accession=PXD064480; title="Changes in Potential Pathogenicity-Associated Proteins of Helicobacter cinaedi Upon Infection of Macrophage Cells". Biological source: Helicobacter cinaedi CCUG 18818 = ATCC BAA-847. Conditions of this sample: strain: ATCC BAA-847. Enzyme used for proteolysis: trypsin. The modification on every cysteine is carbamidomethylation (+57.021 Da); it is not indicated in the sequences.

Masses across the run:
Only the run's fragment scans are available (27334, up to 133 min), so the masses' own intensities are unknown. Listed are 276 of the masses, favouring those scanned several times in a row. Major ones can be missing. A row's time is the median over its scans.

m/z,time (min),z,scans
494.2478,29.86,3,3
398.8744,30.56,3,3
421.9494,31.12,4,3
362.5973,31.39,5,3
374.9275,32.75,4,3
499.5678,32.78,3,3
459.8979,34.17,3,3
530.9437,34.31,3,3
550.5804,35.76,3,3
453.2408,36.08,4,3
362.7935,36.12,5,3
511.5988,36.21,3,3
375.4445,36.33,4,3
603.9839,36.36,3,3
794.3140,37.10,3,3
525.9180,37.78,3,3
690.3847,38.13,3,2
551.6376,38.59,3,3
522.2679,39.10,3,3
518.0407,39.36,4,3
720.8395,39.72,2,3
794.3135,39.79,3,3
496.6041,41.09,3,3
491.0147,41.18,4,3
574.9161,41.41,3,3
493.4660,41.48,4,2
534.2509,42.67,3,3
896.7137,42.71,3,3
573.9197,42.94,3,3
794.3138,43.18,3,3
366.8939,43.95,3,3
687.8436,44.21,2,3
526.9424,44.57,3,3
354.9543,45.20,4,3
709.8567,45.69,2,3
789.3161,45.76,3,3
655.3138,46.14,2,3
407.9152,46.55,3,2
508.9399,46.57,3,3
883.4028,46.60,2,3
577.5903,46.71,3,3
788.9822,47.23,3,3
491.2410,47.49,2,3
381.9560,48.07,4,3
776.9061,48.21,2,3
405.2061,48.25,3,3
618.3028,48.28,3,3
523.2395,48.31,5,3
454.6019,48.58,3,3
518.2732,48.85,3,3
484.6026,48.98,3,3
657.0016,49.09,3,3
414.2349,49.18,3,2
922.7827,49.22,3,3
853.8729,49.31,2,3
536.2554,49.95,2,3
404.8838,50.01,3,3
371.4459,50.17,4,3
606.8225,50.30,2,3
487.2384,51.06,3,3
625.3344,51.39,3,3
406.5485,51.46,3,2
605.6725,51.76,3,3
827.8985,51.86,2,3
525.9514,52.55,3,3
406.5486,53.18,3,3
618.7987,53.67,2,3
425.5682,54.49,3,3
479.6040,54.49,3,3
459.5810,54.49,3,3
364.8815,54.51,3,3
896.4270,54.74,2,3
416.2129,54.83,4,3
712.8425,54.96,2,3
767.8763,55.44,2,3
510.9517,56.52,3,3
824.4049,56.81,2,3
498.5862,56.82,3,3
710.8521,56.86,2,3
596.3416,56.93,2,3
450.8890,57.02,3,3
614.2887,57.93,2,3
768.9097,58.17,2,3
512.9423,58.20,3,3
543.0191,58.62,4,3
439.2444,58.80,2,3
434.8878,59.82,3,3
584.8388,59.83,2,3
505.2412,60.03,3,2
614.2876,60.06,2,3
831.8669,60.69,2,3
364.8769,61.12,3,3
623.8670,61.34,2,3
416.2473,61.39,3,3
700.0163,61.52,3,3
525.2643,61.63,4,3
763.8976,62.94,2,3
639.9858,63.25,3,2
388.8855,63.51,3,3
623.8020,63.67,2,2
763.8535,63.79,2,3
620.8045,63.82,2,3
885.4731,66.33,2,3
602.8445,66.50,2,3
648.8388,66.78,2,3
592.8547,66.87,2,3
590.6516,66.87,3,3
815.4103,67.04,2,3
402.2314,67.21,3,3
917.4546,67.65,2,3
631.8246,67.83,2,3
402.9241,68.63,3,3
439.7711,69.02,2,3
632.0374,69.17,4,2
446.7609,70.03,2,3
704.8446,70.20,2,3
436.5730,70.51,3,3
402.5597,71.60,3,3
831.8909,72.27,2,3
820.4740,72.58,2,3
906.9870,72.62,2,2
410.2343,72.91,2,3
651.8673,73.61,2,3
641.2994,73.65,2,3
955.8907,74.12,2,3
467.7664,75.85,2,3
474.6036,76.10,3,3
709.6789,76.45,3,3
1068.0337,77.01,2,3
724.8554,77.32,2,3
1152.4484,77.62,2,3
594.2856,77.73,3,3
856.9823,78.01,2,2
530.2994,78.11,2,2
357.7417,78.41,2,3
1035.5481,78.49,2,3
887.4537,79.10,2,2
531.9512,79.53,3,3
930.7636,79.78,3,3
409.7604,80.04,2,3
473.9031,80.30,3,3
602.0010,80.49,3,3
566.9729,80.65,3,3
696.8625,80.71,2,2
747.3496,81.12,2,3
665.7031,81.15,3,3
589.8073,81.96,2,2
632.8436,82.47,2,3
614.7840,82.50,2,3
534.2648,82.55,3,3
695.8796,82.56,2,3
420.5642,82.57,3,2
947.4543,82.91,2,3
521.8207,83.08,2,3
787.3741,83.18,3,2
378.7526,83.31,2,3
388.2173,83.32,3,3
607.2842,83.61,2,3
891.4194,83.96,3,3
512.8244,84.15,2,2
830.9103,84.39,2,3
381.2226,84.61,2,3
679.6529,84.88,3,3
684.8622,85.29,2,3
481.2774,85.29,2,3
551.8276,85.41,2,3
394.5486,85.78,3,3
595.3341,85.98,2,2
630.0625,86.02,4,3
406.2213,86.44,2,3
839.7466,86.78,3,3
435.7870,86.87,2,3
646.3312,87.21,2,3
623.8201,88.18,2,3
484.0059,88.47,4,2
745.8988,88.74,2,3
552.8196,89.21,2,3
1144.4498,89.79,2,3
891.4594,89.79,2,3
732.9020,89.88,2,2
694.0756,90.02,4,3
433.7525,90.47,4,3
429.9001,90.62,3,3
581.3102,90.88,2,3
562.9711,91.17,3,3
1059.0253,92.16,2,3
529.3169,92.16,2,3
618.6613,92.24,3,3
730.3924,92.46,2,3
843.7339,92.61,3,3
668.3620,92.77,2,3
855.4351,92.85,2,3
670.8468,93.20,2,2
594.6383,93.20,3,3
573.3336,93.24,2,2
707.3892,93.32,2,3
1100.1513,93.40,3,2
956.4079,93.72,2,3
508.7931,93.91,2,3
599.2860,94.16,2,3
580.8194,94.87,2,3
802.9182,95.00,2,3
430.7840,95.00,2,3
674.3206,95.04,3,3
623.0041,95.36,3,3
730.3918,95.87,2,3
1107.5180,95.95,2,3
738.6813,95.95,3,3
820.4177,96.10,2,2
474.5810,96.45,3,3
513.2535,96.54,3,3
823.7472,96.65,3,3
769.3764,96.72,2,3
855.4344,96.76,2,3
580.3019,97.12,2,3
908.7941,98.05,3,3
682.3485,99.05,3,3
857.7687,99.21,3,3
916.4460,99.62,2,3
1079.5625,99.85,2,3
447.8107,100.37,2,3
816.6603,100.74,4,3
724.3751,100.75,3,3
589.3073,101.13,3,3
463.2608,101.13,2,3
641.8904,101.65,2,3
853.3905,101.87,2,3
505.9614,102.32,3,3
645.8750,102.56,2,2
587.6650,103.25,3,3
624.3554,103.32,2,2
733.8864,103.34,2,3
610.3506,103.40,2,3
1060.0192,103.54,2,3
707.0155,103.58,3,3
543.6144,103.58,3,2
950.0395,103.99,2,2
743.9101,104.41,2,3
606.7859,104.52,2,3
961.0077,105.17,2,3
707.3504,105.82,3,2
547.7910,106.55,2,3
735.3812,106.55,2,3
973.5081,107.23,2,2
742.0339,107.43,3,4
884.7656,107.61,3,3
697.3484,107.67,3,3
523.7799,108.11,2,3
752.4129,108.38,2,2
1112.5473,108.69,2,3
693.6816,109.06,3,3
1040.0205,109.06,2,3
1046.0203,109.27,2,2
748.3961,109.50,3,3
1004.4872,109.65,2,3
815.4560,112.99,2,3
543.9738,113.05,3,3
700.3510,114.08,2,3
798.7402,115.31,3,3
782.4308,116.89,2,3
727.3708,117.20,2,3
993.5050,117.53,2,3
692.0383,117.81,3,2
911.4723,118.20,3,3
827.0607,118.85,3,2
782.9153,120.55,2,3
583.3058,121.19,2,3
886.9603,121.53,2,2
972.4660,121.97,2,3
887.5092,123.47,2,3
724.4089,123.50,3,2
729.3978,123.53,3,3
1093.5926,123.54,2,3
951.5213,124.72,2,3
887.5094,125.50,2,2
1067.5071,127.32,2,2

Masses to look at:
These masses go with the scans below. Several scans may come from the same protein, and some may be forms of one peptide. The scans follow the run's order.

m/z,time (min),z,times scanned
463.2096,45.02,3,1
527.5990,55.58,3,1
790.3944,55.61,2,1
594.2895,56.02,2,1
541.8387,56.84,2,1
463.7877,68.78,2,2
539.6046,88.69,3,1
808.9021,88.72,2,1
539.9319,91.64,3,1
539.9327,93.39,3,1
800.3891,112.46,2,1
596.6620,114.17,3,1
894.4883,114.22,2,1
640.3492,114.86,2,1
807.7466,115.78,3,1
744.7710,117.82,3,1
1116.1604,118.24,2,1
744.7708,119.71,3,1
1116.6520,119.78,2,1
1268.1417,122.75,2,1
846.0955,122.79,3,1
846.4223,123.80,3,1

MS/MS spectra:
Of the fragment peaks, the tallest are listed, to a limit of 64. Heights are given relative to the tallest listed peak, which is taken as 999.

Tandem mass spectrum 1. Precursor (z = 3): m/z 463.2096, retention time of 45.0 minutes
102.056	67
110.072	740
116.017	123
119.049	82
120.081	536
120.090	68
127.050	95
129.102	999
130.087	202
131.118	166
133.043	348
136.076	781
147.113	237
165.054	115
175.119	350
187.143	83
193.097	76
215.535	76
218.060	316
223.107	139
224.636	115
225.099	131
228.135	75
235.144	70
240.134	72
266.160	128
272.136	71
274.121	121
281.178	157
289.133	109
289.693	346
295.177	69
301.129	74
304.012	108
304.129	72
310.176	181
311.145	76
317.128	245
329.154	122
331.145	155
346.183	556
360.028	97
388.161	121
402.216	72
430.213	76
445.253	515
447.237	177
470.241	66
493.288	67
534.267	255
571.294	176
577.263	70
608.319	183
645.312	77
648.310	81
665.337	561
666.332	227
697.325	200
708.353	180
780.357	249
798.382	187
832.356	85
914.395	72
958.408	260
Fragment matches: y1 = 147.113; y2 = 310.176; y3 = 447.237; y4 = 534.267; y5 = 697.325; y6 = 798.382; y7 = 958.408; b2 = 274.121; b3 = 331.145; b4 = 430.213; y1-H2O = 129.102; y1-NH3 = 130.087; y6-H2O = 780.357; a4 = 402.216; internal-CGV = 317.128; internal-YSH = 388.161; immonium H = 110.072; immonium C(cam) = 133.043; immonium Y = 136.076
Shortlist:
#1 ICGVCTYSHYK, 99%

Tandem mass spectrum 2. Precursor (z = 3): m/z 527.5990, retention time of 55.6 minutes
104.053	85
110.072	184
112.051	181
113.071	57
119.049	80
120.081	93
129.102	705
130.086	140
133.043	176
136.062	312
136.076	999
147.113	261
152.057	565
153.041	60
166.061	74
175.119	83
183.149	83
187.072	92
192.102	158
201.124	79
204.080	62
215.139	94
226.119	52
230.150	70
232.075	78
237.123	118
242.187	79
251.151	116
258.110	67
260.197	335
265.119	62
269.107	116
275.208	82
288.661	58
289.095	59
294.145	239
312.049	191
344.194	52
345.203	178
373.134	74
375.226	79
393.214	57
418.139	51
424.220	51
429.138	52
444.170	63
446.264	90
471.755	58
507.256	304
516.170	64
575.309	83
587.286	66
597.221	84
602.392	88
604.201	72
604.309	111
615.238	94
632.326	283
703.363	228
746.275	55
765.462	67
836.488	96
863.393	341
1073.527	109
Fragment matches: y1 = 147.113; y2 = 260.197; y3 = 375.226; y4 = 446.264; y5 = 575.309; y6 = 632.326; y7 = 703.363; y8 = 863.393; y10 = 1073.527; b2 = 265.119; b3 = 393.214; b4 = 507.256; b5 = 604.309; y1-H2O = 129.102; y1-NH3 = 130.086; y2-H2O = 242.187; b5-NH3 = 587.286; b5-NH3 2+ = 294.145; a2 = 237.123; internal-GE = 187.072; internal-CA-CO = 204.080; internal-TK = 230.150; internal-CA = 232.075; internal-AGE = 258.110; internal-CAG = 289.095; internal-TKN = 344.194; internal-GEAD = 373.134; internal-CAGE = 418.139; immonium C(cam) = 133.043; immonium Y = 136.076
Shortlist:
#1 YTKNPLCAGEADLK selected as M+1, 99%

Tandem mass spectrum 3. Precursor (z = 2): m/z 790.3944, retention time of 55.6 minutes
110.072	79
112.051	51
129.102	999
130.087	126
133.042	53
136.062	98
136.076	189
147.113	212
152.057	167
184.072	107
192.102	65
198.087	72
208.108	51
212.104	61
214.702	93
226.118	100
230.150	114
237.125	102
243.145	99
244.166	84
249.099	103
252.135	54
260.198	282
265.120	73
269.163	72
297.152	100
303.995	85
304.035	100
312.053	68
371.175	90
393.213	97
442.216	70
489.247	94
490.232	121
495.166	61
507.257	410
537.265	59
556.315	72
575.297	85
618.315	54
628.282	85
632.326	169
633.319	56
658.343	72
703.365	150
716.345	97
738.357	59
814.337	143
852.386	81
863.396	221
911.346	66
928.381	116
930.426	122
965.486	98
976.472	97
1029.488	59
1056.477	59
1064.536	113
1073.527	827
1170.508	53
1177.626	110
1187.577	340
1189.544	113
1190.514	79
Fragment matches: y1 = 147.113; y2 = 260.198; y5 = 575.297; y6 = 632.326; y7 = 703.365; y8 = 863.396; y9 = 976.472; y10 = 1073.527; y10 2+ = 537.265; y11 = 1187.577; y12 2+ = 658.343; b2 = 265.120; b3 = 393.213; b4 = 507.257; y1-H2O = 129.102; y1-NH3 = 130.087; b4-H2O = 489.247; b4-NH3 = 490.232; a2 = 237.125; internal-NP = 212.104; internal-TK = 230.150; internal-KN = 243.145; internal-PLC = 371.175; internal-PLCA = 442.216; immonium C(cam) = 133.042; immonium Y = 136.076
Shortlist:
#1 YTKNPLCAGEADLK, 99%

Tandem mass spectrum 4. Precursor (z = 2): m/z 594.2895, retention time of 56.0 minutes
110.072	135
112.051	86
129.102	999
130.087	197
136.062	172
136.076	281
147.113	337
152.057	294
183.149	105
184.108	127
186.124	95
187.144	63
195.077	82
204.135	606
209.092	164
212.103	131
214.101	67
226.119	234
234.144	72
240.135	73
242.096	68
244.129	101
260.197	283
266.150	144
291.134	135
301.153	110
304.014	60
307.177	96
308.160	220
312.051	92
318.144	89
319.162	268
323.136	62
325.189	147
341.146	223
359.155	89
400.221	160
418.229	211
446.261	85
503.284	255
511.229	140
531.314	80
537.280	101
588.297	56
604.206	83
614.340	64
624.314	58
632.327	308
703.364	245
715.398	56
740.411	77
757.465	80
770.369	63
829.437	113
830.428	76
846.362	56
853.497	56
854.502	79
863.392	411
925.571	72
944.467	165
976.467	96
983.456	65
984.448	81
Against scan 3, the neutral mass is about 392.21 Da lighter. Shared peaks include scan 3's y1, y2, y6, y7 and y8.
Fragment matches: y1 = 147.113; y2 = 260.197; y4 = 446.261; y6 = 632.327; y7 = 703.364; y8 = 863.392; b2 = 212.103; b3 = 325.189; y1-H2O = 129.102; y1-NH3 = 130.087; y8-NH3 = 846.362; b2-NH3 = 195.077; b3-H2O = 307.177; b3-NH3 = 308.160; a2 = 184.108
Shortlist:
#1 NPLCAGEADLK, 99%

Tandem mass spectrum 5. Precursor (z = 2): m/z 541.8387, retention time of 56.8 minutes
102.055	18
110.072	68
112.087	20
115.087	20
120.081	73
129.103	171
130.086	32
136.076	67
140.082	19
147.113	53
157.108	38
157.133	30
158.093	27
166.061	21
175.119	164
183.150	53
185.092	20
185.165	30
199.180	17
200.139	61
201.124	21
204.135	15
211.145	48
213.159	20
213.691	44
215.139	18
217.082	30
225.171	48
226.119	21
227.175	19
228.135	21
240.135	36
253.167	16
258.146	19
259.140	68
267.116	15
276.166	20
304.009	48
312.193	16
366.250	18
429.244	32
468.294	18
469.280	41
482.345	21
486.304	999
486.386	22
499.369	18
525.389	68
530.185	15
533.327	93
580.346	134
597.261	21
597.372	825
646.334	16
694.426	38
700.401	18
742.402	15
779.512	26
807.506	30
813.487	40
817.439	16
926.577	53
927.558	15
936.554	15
Fragment matches: y1 = 175.119; y2 = 276.166; y4 = 486.304; y6 = 700.401; y7 = 813.487; y8 = 926.577; b4 = 482.345; b5 = 597.372; b6 = 694.426; b7 = 807.506; y1-H2O = 157.108; y1-NH3 = 158.093; y2-NH3 = 259.140; y4-H2O = 468.294; y4-NH3 = 469.280; b2-NH3 = 253.167; b3-NH3 = 366.250; b5-NH3 = 580.346; a7 = 779.512; p-NH3 2+ = 533.327; internal-PI-CO = 183.150; internal-IV-CO = 185.165; internal-II-CO = 199.180; internal-PI = 211.145; internal-IV = 213.159; internal-IT = 215.139; internal-II = 227.175; internal-PIT = 312.193; immonium R-NH3 = 112.087
Shortlist:
#1 RIIVDPITR, 99%

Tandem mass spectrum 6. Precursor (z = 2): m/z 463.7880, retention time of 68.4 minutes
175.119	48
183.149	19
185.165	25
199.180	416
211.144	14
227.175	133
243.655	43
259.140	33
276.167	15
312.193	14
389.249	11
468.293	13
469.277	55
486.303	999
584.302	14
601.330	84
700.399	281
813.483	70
Compared with scan 5, this peptide measures about 156.10 Da lighter. Shared peaks include that scan's y1, y2, y4, y6 and y7.
Fragment matches: y1 = 175.119; y2 = 276.167; y3 = 389.249; y4 = 486.303; y4 2+ = 243.655; y5 = 601.330; y6 = 700.399; y7 = 813.483; b2 = 227.175; y2-NH3 = 259.140; y4-H2O = 468.293; y4-NH3 = 469.277; y5-NH3 = 584.302; a2 = 199.180; internal-PI-CO = 183.149; internal-PI = 211.144; internal-PIT = 312.193
Shortlist:
#1 IIVDPITR, 99%

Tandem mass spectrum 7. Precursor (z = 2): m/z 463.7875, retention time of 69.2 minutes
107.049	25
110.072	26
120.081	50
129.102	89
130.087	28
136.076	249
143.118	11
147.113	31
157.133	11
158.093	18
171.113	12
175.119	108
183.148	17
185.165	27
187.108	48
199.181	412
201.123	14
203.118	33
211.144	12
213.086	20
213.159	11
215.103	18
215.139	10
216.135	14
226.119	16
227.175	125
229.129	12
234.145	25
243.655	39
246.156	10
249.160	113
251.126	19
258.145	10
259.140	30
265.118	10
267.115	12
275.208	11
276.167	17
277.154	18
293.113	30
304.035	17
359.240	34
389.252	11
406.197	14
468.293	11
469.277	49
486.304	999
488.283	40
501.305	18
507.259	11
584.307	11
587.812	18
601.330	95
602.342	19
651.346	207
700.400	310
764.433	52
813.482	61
The same precursor as scan 6. Recurring here: scan 6's y1, y2, y3, y4, y4 2+, y5, y6 and y7.
Fragment matches: y1 = 175.119; y2 = 276.167; y3 = 389.252; y4 = 486.304; y4 2+ = 243.655; y5 = 601.330; y6 = 700.400; y7 = 813.482; b2 = 227.175; y1-NH3 = 158.093; y2-NH3 = 259.140; y4-H2O = 468.293; y4-NH3 = 469.277; y5-NH3 = 584.307; a2 = 199.181; internal-PI-CO = 183.148; internal-IV-CO = 185.165; internal-VD-CO = 187.108; internal-PI = 211.144; internal-DP = 213.086; internal-IV = 213.159; internal-VD = 215.103; internal-IT = 215.139
Shortlist:
#1 IIVDPITR, 99%

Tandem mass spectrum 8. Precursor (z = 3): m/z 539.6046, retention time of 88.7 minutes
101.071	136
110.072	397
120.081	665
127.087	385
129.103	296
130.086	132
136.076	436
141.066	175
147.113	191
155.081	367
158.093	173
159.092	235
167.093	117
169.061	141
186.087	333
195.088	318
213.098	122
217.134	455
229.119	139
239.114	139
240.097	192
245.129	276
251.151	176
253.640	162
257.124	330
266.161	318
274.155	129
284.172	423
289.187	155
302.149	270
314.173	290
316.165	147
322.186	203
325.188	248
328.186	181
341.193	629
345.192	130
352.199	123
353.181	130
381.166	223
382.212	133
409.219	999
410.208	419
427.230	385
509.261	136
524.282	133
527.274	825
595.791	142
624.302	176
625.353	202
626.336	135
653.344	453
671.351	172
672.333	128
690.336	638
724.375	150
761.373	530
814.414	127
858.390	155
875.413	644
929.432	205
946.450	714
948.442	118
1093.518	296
Fragment matches: y1 = 147.113; y2 = 284.172; y3 = 341.193; y4 = 527.274; y5 = 690.336; y6 = 761.373; y7 = 875.413; y8 = 946.450; y9 = 1093.518; y10 2+ = 595.791; y11 2+ = 624.302; b2 = 186.087; b3 = 257.124; b5 = 427.230; b6 = 524.282; b7 = 671.351; y1-H2O = 129.103; y1-NH3 = 130.086; y2-H2O = 266.161; y4-H2O = 509.261; y7-NH3 = 858.390; y8-NH3 = 929.432; y12-NH3 2+ = 672.333; b2-NH3 = 169.061; b3-H2O = 239.114; b3-NH3 = 240.097; b4-H2O = 352.199; b4-NH3 = 353.181; b5-H2O = 409.219; b5-NH3 = 410.208; b7-H2O = 653.344; b8-H2O = 724.375; a1 = 101.071; a2 = 158.093; internal-GP-CO = 127.087; internal-GP = 155.081; internal-GH-CO = 167.093; internal-GH = 195.088; internal-PF-CO = 217.134; internal-PF = 245.129; internal-GPF = 302.149; internal-PFA = 316.165; internal-WGH = 381.166; immonium H = 110.072; immonium F = 120.081; immonium Y = 136.076; immonium W = 159.092
Shortlist:
#1 QGALGPFANAYWGHK, 99%

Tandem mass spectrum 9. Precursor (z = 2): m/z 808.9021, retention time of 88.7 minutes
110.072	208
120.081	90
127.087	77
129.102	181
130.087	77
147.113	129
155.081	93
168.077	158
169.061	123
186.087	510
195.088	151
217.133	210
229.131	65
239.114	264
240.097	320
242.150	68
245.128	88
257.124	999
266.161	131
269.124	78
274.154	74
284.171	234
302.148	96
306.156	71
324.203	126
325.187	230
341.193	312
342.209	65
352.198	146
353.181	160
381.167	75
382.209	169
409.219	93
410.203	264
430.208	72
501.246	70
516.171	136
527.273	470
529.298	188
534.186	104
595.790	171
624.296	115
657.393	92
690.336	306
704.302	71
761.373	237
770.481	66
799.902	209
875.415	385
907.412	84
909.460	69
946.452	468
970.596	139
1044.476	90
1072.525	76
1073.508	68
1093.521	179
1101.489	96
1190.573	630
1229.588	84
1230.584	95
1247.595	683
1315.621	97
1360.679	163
The same neutral mass as scan 8, in a different charge state and at about the same time. The peaks in common include scan 8's y4, y5, y6, y7, y8, y9, y10 2+ and y11 2+.
Fragment matches: y1 = 147.113; y2 = 284.171; y3 = 341.193; y4 = 527.273; y5 = 690.336; y6 = 761.373; y7 = 875.415; y8 = 946.452; y9 = 1093.521; y10 = 1190.573; y10 2+ = 595.790; y11 = 1247.595; y11 2+ = 624.296; y12 = 1360.679; b2 = 186.087; b3 = 257.124; y1-H2O = 129.102; y1-NH3 = 130.087; y2-H2O = 266.161; b2-H2O = 168.077; b2-NH3 = 169.061; b3-H2O = 239.114; b3-NH3 = 240.097; b4-H2O = 352.198; b4-NH3 = 353.181; b5-H2O = 409.219; b5-NH3 = 410.203; b10-H2O = 909.460; b11-H2O = 1072.525; b11-NH3 = 1073.508; b13-H2O = 1315.621; a3 = 229.131; p-H2O 2+ = 799.902; internal-GP-CO = 127.087; internal-GP = 155.081; internal-GH = 195.088; internal-PF-CO = 217.133; internal-GAL = 242.150; internal-PF = 245.128; internal-GPF = 302.148; internal-WGH = 381.167; internal-PFAN = 430.208; internal-PFANA = 501.246; immonium H = 110.072; immonium F = 120.081
Shortlist:
#1 QGALGPFANAYWGHK, 99%

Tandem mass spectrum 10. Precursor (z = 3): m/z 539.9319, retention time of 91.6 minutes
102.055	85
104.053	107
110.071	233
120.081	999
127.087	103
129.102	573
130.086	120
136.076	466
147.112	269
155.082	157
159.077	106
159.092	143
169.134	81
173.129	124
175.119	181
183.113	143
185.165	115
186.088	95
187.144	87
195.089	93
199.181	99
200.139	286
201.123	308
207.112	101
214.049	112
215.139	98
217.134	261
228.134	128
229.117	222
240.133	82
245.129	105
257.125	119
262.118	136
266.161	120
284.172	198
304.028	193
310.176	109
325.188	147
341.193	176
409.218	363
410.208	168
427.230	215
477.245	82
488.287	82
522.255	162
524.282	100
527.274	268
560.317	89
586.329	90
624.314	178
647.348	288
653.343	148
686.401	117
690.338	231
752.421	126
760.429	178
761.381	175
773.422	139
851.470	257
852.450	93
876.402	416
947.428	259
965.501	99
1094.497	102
Compared with scan 8, this peptide measures about 0.98 Da heavier. The peaks in common include scan 8's b5, b6, y1, y2, y3, y4, y5 and y6. Moved by the same mass: scan 8's y7 to 876.402, y8 to 947.428, y9 to 1094.497.
Fragment matches: y1 = 147.112; y2 = 284.172; y3 = 341.193; y4 = 527.274; y5 = 690.338; y6 = 761.381; y7 = 876.402; y8 = 947.428; y9 = 1094.497; b2 = 186.088; b3 = 257.125; b5 = 427.230; b6 = 524.282; y1-H2O = 129.102; y1-NH3 = 130.086; y2-H2O = 266.161; b5-H2O = 409.218; b5-NH3 = 410.208; b7-H2O = 653.343; internal-GP-CO = 127.087; internal-GP = 155.082; internal-GH = 195.089; internal-PF-CO = 217.134; internal-PF = 245.129; immonium H = 110.071; immonium F = 120.081; immonium Y = 136.076; immonium W = 159.092
Shortlist:
#1 QGALGPFAN[Deamidated]AYWGHK, 99%

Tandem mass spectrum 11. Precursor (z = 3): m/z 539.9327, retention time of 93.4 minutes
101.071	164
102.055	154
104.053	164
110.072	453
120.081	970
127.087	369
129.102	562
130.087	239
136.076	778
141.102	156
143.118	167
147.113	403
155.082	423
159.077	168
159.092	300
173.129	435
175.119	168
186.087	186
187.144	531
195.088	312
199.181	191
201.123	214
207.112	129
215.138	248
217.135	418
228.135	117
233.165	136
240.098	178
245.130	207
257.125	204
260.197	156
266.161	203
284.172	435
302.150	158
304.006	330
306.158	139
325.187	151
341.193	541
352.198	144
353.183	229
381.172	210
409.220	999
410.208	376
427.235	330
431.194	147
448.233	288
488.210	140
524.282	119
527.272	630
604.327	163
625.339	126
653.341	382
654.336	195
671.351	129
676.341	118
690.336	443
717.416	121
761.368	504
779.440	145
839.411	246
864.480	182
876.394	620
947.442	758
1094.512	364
The same precursor as scan 10, but 2 min later. The peaks in common include scan 10's y2, y3, y4, y5, y6, y7, y8 and y9.
Fragment matches: y1 = 147.113; y2 = 284.172; y3 = 341.193; y4 = 527.272; y5 = 690.336; y6 = 761.368; y7 = 876.394; y8 = 947.442; y9 = 1094.512; b2 = 186.087; b3 = 257.125; b5 = 427.235; b6 = 524.282; b7 = 671.351; y1-H2O = 129.102; y1-NH3 = 130.087; y2-H2O = 266.161; b3-NH3 = 240.098; b4-H2O = 352.198; b4-NH3 = 353.183; b5-H2O = 409.220; b7-H2O = 653.341; b9-H2O = 839.411; a1 = 101.071; internal-GP-CO = 127.087; internal-GP = 155.082; internal-GH = 195.088; internal-PF-CO = 217.135; internal-PF = 245.130; internal-GPF = 302.150; internal-PFAN[Deamidated] = 431.194; immonium H = 110.072; immonium F = 120.081; immonium Y = 136.076; immonium W = 159.092
Shortlist:
#1 QGALGPFAN[Deamidated]AYWGHK, 99%

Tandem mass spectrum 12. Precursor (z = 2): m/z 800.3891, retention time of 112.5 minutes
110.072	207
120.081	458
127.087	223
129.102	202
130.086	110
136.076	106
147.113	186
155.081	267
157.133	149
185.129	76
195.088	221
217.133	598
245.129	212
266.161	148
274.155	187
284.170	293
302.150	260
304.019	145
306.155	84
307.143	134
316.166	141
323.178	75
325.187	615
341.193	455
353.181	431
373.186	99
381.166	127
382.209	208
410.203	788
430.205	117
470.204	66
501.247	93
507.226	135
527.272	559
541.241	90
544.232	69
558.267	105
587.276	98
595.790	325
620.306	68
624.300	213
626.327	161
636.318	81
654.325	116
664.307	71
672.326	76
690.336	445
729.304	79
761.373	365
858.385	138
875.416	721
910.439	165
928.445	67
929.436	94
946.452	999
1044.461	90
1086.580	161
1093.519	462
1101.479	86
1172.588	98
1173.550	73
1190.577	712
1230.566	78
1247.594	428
Against scan 9, this peptide measures about 17.03 Da lighter. The peaks in common include scan 9's y6, y7, y8, y9, y10, y10 2+, y11 and y11 2+.
Fragment matches: y1 = 147.113; y2 = 284.170; y3 = 341.193; y4 = 527.272; y5 = 690.336; y6 = 761.373; y7 = 875.416; y8 = 946.452; y9 = 1093.519; y10 = 1190.577; y10 2+ = 595.790; y11 = 1247.594; y11 2+ = 624.300; b4 = 353.181; b5 = 410.203; b7 = 654.325; b10 = 910.439; y1-H2O = 129.102; y1-NH3 = 130.086; y2-H2O = 266.161; y7-NH3 = 858.385; y10-NH3 = 1173.550; y10-NH3 2+ = 587.276; y11-NH3 = 1230.566; y12-NH3 2+ = 672.326; b7-H2O = 636.318; a4 = 325.187; a5 = 382.209; a7 = 626.327; internal-GP-CO = 127.087; internal-GP = 155.081; internal-AL-CO = 157.133; internal-AL = 185.129; internal-GH = 195.088; internal-PF-CO = 217.133; internal-PF = 245.129; internal-GPF = 302.150; internal-PFA = 316.166; internal-GPFA = 373.186; internal-WGH = 381.166; internal-PFANA = 501.247; internal-YWGH = 544.232; internal-PFANAY = 664.307; immonium H = 110.072; immonium F = 120.081; immonium Y = 136.076
Shortlist:
#1 [Gln->pyro-Glu]-QGALGPFANAYWGHK, 99%

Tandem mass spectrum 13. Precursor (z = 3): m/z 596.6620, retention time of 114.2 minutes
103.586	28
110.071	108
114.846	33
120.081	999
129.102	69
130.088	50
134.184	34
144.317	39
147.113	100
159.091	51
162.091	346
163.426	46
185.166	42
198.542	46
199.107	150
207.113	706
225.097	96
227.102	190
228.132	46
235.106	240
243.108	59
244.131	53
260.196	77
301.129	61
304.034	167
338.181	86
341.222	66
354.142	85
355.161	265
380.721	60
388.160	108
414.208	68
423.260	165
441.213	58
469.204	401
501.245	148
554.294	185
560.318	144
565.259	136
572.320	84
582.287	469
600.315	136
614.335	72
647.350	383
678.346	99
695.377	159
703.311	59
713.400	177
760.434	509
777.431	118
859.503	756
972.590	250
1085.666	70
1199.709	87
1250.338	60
Fragment matches: y1 = 147.113; y2 = 260.196; y3 = 423.260; y4 = 560.318; y5 = 647.350; y6 = 760.434; y6 2+ = 380.721; y7 = 859.503; y8 = 972.590; y9 = 1085.666; y10 = 1199.709; y13 2+ = 777.431; b2 = 235.106; b6 = 703.311; y1-H2O = 129.102; y1-NH3 = 130.088; a2 = 207.113; internal-PE-CO = 199.107; internal-SH = 225.097; internal-PE = 227.102; internal-NL = 228.132; internal-QN = 243.108; internal-HY = 301.129; internal-LSH = 338.181; internal-PEQ = 355.161; internal-SHY = 388.160; internal-PEQN = 469.204; internal-LSHY = 501.245; internal-PEQNL = 582.287; immonium H = 110.071; immonium F = 120.081
Shortlist:
#1 FSPEQNLIVLSHYLK, 99%

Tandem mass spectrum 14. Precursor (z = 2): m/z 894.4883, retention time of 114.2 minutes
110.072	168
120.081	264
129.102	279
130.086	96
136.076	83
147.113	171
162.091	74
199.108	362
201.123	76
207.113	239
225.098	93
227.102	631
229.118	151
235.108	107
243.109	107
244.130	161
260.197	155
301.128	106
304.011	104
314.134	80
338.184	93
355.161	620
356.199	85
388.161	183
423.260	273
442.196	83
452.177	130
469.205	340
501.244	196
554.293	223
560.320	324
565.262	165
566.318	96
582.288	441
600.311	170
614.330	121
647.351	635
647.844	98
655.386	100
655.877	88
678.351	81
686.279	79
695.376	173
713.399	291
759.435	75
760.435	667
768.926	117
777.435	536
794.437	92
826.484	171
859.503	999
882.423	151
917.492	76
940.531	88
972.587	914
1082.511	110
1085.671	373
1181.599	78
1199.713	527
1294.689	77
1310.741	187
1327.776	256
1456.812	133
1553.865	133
The same neutral mass as scan 13, in a different charge state and at about the same time. Recurring here: that scan's y4, y5, y6, y7, y8, y9, y10 and y13 2+.
Fragment matches: y1 = 147.113; y2 = 260.197; y3 = 423.260; y4 = 560.320; y5 = 647.351; y6 = 760.435; y7 = 859.503; y8 = 972.587; y9 = 1085.671; y10 = 1199.713; y11 = 1327.776; y12 = 1456.812; y13 = 1553.865; y13 2+ = 777.435; b2 = 235.108; y1-H2O = 129.102; y1-NH3 = 130.086; y11-NH3 = 1310.741; y11-H2O 2+ = 655.386; y11-NH3 2+ = 655.877; y13-NH3 2+ = 768.926; b6-NH3 = 686.279; a2 = 207.113; internal-PE-CO = 199.108; internal-LS = 201.123; internal-SH = 225.098; internal-PE = 227.102; internal-QN = 243.109; internal-HY = 301.128; internal-SPE = 314.134; internal-LSH = 338.184; internal-PEQ = 355.161; internal-SHY = 388.161; internal-SPEQ = 442.196; internal-PEQN = 469.205; internal-LSHY = 501.244; internal-PEQNL = 582.288; internal-PEQNLI = 695.376; immonium H = 110.072; immonium F = 120.081; immonium Y = 136.076
Shortlist:
#1 FSPEQNLIVLSHYLK, 99%

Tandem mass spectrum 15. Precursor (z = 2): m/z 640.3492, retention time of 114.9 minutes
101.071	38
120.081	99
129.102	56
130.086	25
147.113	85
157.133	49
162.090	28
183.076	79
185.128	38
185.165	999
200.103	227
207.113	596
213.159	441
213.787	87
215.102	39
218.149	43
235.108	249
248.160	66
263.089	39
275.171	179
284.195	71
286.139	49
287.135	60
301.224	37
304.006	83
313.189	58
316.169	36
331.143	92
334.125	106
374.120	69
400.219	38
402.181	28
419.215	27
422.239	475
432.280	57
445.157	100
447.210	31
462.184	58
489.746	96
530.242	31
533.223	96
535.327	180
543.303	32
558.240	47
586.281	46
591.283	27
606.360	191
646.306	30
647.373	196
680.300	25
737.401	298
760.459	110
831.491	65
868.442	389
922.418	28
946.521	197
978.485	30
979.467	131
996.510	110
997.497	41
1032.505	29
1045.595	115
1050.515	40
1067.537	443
Fragment matches: y1 = 147.113; y2 = 218.149; y3 = 275.171; y4 = 422.239; y5 = 535.327; y6 = 606.360; y7 = 737.401; y8 = 868.442; y10 = 1067.537; b2 = 213.159; b3 = 284.195; y1-H2O = 129.102; y1-NH3 = 130.086; y9-NH3 = 979.467; y10-NH3 = 1050.515; a2 = 185.165; internal-IA-CO = 157.133; internal-IA = 185.128; internal-AQ = 200.103; internal-MM = 263.089; internal-IAQ = 313.189; internal-MAI = 316.169; internal-AQM = 331.143; internal-MMA = 334.125; internal-MMAI = 447.210; internal-AQMM = 462.184; immonium Q = 101.071; immonium F = 120.081
Shortlist:
#1 VIAQMMAIFGAK, 99%

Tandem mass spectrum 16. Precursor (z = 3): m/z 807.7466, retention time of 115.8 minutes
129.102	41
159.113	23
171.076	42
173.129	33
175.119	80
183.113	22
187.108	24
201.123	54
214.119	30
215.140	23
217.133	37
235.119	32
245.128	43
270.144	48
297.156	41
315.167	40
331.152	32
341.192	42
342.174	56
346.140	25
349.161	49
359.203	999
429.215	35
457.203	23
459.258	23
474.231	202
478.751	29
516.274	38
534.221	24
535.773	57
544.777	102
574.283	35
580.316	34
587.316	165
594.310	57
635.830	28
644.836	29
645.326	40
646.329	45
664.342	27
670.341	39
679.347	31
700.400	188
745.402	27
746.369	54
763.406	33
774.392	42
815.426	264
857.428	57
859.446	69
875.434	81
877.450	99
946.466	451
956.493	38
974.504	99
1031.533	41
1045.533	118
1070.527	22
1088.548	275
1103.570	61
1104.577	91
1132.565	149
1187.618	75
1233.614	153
Fragment matches: y1 = 175.119; y3 = 359.203; y4 = 474.231; y5 = 587.316; y6 = 700.400; y7 = 815.426; y8 = 946.466; y9 = 1045.533; y10 = 1132.565; y11 = 1233.614; b3 = 349.161; b7 = 774.392; b8 = 875.434; b9 = 974.504; b10 = 1031.533; b11 = 1088.548; b11 2+ = 544.777; b12 = 1187.618; b12 2+ = 594.310; b13 2+ = 644.836; y2-NH3 = 245.128; y3-H2O = 341.192; y3-NH3 = 342.174; y4-NH3 = 457.203; b8-H2O = 857.428; b8-H2O 2+ = 429.215; b9-H2O = 956.493; b9-H2O 2+ = 478.751; b11-H2O 2+ = 535.773; b13-H2O 2+ = 635.830; b14-H2O 2+ = 679.347; internal-SV-CO = 159.113; internal-SL-CO = 173.129; internal-SL-H2O = 183.113; internal-SV = 187.108; internal-SL = 201.123; internal-VGG = 214.119; internal-LT = 215.140; internal-PH = 235.119; internal-TVGG = 315.167; internal-VMD = 346.140
Shortlist:
#1 NPHPQSLTVGGVTSVMDILDPSR selected as M+1, 99%

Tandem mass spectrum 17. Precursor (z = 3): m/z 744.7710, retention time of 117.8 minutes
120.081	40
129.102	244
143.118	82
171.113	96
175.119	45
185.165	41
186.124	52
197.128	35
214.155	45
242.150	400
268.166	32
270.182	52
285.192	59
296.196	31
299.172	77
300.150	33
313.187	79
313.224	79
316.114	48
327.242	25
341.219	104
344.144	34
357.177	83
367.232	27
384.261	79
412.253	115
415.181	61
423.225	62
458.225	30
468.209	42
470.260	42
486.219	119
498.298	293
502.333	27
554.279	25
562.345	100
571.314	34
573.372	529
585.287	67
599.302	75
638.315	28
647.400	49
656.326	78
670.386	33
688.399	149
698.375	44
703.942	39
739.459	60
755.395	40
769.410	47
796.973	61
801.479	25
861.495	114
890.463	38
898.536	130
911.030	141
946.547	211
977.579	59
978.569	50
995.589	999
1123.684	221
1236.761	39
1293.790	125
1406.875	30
Fragment matches: y1 = 175.119; y4 = 502.333; y5 = 573.372; y6 = 688.399; y7 = 801.479; y8 = 898.536; y9 = 995.589; y9 2+ = 498.298; y10 = 1123.684; y10 2+ = 562.345; y11 = 1236.761; y12 = 1293.790; y12 2+ = 647.400; y13 = 1406.875; y13 2+ = 703.942; y14 2+ = 739.459; y15 2+ = 796.973; y16 2+ = 861.495; y17 2+ = 911.030; y18 2+ = 946.547; b3 = 242.150; b4 = 341.219; b5 = 412.253; b8 = 755.395; y3-H2O 2+ = 186.124; y6-H2O = 670.386; y9-H2O = 977.579; y9-NH3 = 978.569; a3 = 214.155; a4 = 313.224; a5 = 384.261; internal-GI-CO = 143.118; internal-GI = 171.113; internal-GIV = 270.182; internal-EDA = 316.114; internal-VED = 344.144; internal-DALG = 357.177; internal-AVED = 415.181; internal-PPLN[Deamidated] = 423.225
Shortlist:
#1 AGIVAVEDALGIKPPLN[Deamidated]AILTR, 99%

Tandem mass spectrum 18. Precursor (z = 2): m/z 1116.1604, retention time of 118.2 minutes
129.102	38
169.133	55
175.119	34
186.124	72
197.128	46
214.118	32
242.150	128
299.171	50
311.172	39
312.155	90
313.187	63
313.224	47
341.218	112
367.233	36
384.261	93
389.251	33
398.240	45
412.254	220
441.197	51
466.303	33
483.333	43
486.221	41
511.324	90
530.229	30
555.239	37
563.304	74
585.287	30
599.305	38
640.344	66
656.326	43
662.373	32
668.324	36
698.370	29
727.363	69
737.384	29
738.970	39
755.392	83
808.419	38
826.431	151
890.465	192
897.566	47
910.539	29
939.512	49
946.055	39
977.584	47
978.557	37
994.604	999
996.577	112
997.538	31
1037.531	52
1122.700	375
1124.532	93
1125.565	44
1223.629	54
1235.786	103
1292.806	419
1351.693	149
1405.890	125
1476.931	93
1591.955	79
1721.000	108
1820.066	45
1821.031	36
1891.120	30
Relative to scan 17, this peptide measures about 0.98 Da lighter. The peaks in common include scan 17's b3, b4, b5, b8 and y1. Moved by the same mass: scan 17's y9 to 994.604, y10 to 1122.700, y11 to 1235.786, y12 to 1292.806, y13 to 1405.890.
Fragment matches: y1 = 175.119; y3 = 389.251; y9 = 994.604; y10 = 1122.700; y11 = 1235.786; y12 = 1292.806; y13 = 1405.890; y14 = 1476.931; y14 2+ = 738.970; y15 = 1591.955; y16 = 1721.000; y17 = 1820.066; y17 2+ = 910.539; y18 2+ = 946.055; b3 = 242.150; b4 = 341.218; b5 = 412.254; b6 = 511.324; b8 = 755.392; b9 = 826.431; b10 = 939.512; y9-NH3 = 977.584; b8-H2O = 737.384; b9-H2O = 808.419; a4 = 313.224; a5 = 384.261; a6 = 483.333; internal-LNA = 299.171
Shortlist:
#1 AGIVAVEDALGIKPPLNAILTR, 99%

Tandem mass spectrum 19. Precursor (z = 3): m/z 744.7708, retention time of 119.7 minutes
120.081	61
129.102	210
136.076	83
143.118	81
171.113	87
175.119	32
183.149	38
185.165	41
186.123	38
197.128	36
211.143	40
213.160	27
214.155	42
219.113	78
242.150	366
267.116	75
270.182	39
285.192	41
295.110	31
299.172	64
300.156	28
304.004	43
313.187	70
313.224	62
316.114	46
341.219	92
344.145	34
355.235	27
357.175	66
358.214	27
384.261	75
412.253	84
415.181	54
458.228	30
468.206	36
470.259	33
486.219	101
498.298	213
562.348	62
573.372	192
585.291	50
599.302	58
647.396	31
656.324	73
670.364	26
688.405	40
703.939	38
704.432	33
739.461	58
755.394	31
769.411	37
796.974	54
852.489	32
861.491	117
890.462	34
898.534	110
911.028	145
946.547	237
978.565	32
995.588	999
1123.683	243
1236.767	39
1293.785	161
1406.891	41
Same precursor as scan 17, but 2 min later. Recurring here: scan 17's y12, y12 2+, y13 2+, y14 2+, y15 2+, y16 2+, y17 2+ and y18 2+.
Fragment matches: y1 = 175.119; y5 = 573.372; y6 = 688.405; y8 = 898.534; y9 = 995.588; y9 2+ = 498.298; y10 = 1123.683; y10 2+ = 562.348; y11 = 1236.767; y12 = 1293.785; y12 2+ = 647.396; y13 2+ = 703.939; y14 2+ = 739.461; y15 2+ = 796.974; y16 2+ = 861.491; y17 2+ = 911.028; y18 2+ = 946.547; b3 = 242.150; b4 = 341.219; b5 = 412.253; b8 = 755.394; y3-H2O 2+ = 186.123; y9-NH3 = 978.565; y16-H2O 2+ = 852.489; a3 = 214.155; a4 = 313.224; a5 = 384.261; internal-GI-CO = 143.118; internal-GI = 171.113; internal-PL-CO = 183.149; internal-IV-CO = 185.165; internal-PL = 211.143; internal-IV = 213.160; internal-GIV = 270.182; internal-AVE = 300.156; internal-EDA = 316.114; internal-VED = 344.145; internal-ALGI = 355.235; internal-DALG = 357.175; internal-AVED = 415.181
Shortlist:
#1 AGIVAVEDALGIKPPLN[Deamidated]AILTR, 99%

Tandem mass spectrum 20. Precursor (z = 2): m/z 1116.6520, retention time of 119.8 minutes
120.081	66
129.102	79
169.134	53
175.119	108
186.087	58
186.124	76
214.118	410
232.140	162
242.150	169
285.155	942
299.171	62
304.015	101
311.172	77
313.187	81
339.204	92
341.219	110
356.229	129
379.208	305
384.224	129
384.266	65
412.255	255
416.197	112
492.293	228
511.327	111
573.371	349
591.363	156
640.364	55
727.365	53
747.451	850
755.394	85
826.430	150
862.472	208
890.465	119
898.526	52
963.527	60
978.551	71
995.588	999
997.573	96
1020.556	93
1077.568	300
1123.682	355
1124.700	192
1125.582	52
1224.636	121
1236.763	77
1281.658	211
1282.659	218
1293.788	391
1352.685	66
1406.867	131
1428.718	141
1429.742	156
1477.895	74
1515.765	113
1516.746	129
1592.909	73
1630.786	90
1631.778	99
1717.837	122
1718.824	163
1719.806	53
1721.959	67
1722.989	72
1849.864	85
The same neutral mass as scan 19, at another charge and at about the same time. Recurring here: that scan's b8, y1, y5, y8, y9, y10, y11 and y12.
Fragment matches: y1 = 175.119; y5 = 573.371; y8 = 898.526; y9 = 995.588; y10 = 1123.682; y11 = 1236.763; y12 = 1293.788; y13 = 1406.867; y14 = 1477.895; y16 = 1721.959; b3 = 242.150; b4 = 341.219; b5 = 412.255; b6 = 511.327; b7 = 640.364; b8 = 755.394; b9 = 826.430; y9-NH3 = 978.551
Shortlist:
#1 AGIVAVEDALGIKPPLN[Deamidated]AILTR, 95%

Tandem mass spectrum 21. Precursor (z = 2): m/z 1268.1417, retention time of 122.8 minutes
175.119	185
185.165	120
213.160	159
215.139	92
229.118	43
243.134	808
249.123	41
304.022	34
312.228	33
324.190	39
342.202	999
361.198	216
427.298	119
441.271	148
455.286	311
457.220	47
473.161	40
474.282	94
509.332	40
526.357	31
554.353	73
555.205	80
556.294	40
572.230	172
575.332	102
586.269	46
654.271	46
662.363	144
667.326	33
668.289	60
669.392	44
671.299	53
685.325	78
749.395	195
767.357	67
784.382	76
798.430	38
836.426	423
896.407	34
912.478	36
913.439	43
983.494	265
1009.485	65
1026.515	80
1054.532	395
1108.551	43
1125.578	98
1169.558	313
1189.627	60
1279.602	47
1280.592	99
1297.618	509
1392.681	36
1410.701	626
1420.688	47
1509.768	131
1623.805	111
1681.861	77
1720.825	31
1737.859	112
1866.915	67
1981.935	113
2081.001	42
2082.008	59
Fragment matches: y1 = 175.119; y2 = 361.198; y3 = 474.282; y4 = 575.332; y5 = 662.363; y6 = 749.395; y7 = 836.426; y8 = 983.494; y9 = 1054.532; y10 = 1169.558; y11 = 1297.618; y12 = 1410.701; y13 = 1509.768; y14 = 1623.805; y15 = 1737.859; y16 = 1866.915; y17 = 1981.935; y18 = 2081.001; b2 = 243.134; b3 = 342.202; b4 = 455.286; b5 = 554.353; b7 = 798.430; b9 = 1026.515; b10 = 1125.578; y11-H2O = 1279.602; y11-NH3 = 1280.592; y12-H2O = 1392.681; y15-NH3 = 1720.825; b3-H2O = 324.190; b9-NH3 = 1009.485; b10-NH3 = 1108.551; a2 = 215.139; a5 = 526.357; internal-VI-CO = 185.165; internal-VI = 213.160; internal-EV = 229.118; internal-VIV = 312.228; internal-EVIV = 441.271; internal-DENN = 473.161; y18 isotope = 2082.008
Shortlist:
#1 IEVIVDENNVIQDAFSSSTLWR, 99%

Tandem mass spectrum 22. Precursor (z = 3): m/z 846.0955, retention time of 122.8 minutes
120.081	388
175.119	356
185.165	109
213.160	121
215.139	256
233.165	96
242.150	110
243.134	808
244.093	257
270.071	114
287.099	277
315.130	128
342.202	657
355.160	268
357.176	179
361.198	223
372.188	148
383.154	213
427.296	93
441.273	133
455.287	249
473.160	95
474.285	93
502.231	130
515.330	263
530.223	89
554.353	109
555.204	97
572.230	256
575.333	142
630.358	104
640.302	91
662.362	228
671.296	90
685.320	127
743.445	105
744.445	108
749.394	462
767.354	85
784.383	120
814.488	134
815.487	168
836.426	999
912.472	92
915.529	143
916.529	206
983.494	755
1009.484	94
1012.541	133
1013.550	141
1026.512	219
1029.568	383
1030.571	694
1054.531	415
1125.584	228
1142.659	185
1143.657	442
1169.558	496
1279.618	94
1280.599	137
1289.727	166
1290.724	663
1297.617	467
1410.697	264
Fragment matches: y1 = 175.119; y2 = 361.198; y3 = 474.285; y4 = 575.333; y5 = 662.362; y6 = 749.394; y7 = 836.426; y8 = 983.494; y9 = 1054.531; y10 = 1169.558; y11 = 1297.617; y12 = 1410.697; b2 = 243.134; b3 = 342.202; b4 = 455.287; b5 = 554.353; b8 = 912.472; b9 = 1026.512; b10 = 1125.584; y11-H2O = 1279.618; y11-NH3 = 1280.599; y11-H2O 2+ = 640.302; b9-NH3 = 1009.484; a2 = 215.139; internal-VI-CO = 185.165; internal-VI = 213.160; internal-IQ = 242.150; internal-EN = 244.093; internal-QDA = 315.130; internal-IQD = 357.176; internal-EVIV = 441.273; internal-DENN = 473.160; immonium F = 120.081
Shortlist:
#1 IEVIVDENNVIQDAFSSSTLWR selected as M+1, 99%

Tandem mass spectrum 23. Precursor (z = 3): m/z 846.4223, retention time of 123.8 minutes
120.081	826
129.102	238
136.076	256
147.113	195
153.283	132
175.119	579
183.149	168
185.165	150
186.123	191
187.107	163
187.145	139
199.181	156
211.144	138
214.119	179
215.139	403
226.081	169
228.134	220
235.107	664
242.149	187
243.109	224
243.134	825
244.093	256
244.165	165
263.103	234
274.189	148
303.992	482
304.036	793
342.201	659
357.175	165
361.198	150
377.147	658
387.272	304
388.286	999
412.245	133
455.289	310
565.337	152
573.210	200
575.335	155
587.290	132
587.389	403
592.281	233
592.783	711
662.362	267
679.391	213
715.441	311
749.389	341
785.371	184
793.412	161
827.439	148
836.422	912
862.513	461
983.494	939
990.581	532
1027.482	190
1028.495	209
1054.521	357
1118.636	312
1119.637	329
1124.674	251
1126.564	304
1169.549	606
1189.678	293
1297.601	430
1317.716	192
Fragment matches: y1 = 175.119; y2 = 361.198; y4 = 575.335; y5 = 662.362; y6 = 749.389; y7 = 836.422; y8 = 983.494; y9 = 1054.521; y10 = 1169.549; y11 = 1297.601; b2 = 243.134; b3 = 342.201; b4 = 455.289; b9 = 1027.482; b10 = 1126.564; a2 = 215.139; internal-IQD = 357.175; immonium F = 120.081
Shortlist:
#1 IEVIVDENN[Deamidated]VIQDAFSSSTLWR selected as M+1, 50%
#2 IEVIVDEN[Deamidated]NVIQDAFSSSTLWR selected as M+1, 40%

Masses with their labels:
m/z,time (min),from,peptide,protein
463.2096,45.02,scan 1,ICGVCTYSHYK,hyaB
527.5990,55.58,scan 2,YTKNPLCAGEADLK selected as M+1,hyaB
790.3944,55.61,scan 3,YTKNPLCAGEADLK,hyaB
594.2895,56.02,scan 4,NPLCAGEADLK,hyaB
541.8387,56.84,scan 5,RIIVDPITR,hyaB
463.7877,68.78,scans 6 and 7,IIVDPITR,hyaB
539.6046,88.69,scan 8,QGALGPFANAYWGHK,hyaB
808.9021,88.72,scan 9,QGALGPFANAYWGHK,hyaB
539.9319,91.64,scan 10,QGALGPFAN[Deamidated]AYWGHK,hyaB
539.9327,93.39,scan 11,QGALGPFAN[Deamidated]AYWGHK,hyaB
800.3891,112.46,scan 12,[Gln->pyro-Glu]-QGALGPFANAYWGHK,hyaB
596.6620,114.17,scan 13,FSPEQNLIVLSHYLK,hyaB
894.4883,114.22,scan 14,FSPEQNLIVLSHYLK,hyaB
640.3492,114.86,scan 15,VIAQMMAIFGAK,hyaB
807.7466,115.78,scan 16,NPHPQSLTVGGVTSVMDILDPSR selected as M+1,hyaB
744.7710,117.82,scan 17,AGIVAVEDALGIKPPLN[Deamidated]AILTR,hyaB
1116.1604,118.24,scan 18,AGIVAVEDALGIKPPLNAILTR,hyaB
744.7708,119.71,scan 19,AGIVAVEDALGIKPPLN[Deamidated]AILTR,hyaB
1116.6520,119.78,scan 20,AGIVAVEDALGIKPPLN[Deamidated]AILTR,hyaB
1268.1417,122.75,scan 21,IEVIVDENNVIQDAFSSSTLWR,hyaB
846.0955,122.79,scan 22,IEVIVDENNVIQDAFSSSTLWR selected as M+1,hyaB
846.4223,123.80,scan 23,IEVIVDENN[Deamidated]VIQDAFSSSTLWR selected as M+1 (uncertain),hyaB

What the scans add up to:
- Scans 1, 2, 3, 4, 5, 6, 7, 8, 9, 10, 11, 12, 13, 14, 15, 16, 17, 18, 19, 20, 21, 22 and 23: 11 peptides of Membrane-bound hydrogenase 1 large subunit (hyaB, A0AAI8QGT9). These scans cover residues 4-12, 19-40, 61-93, 138-151, 163-177, 181-195 and 202-236 of its 576 residues.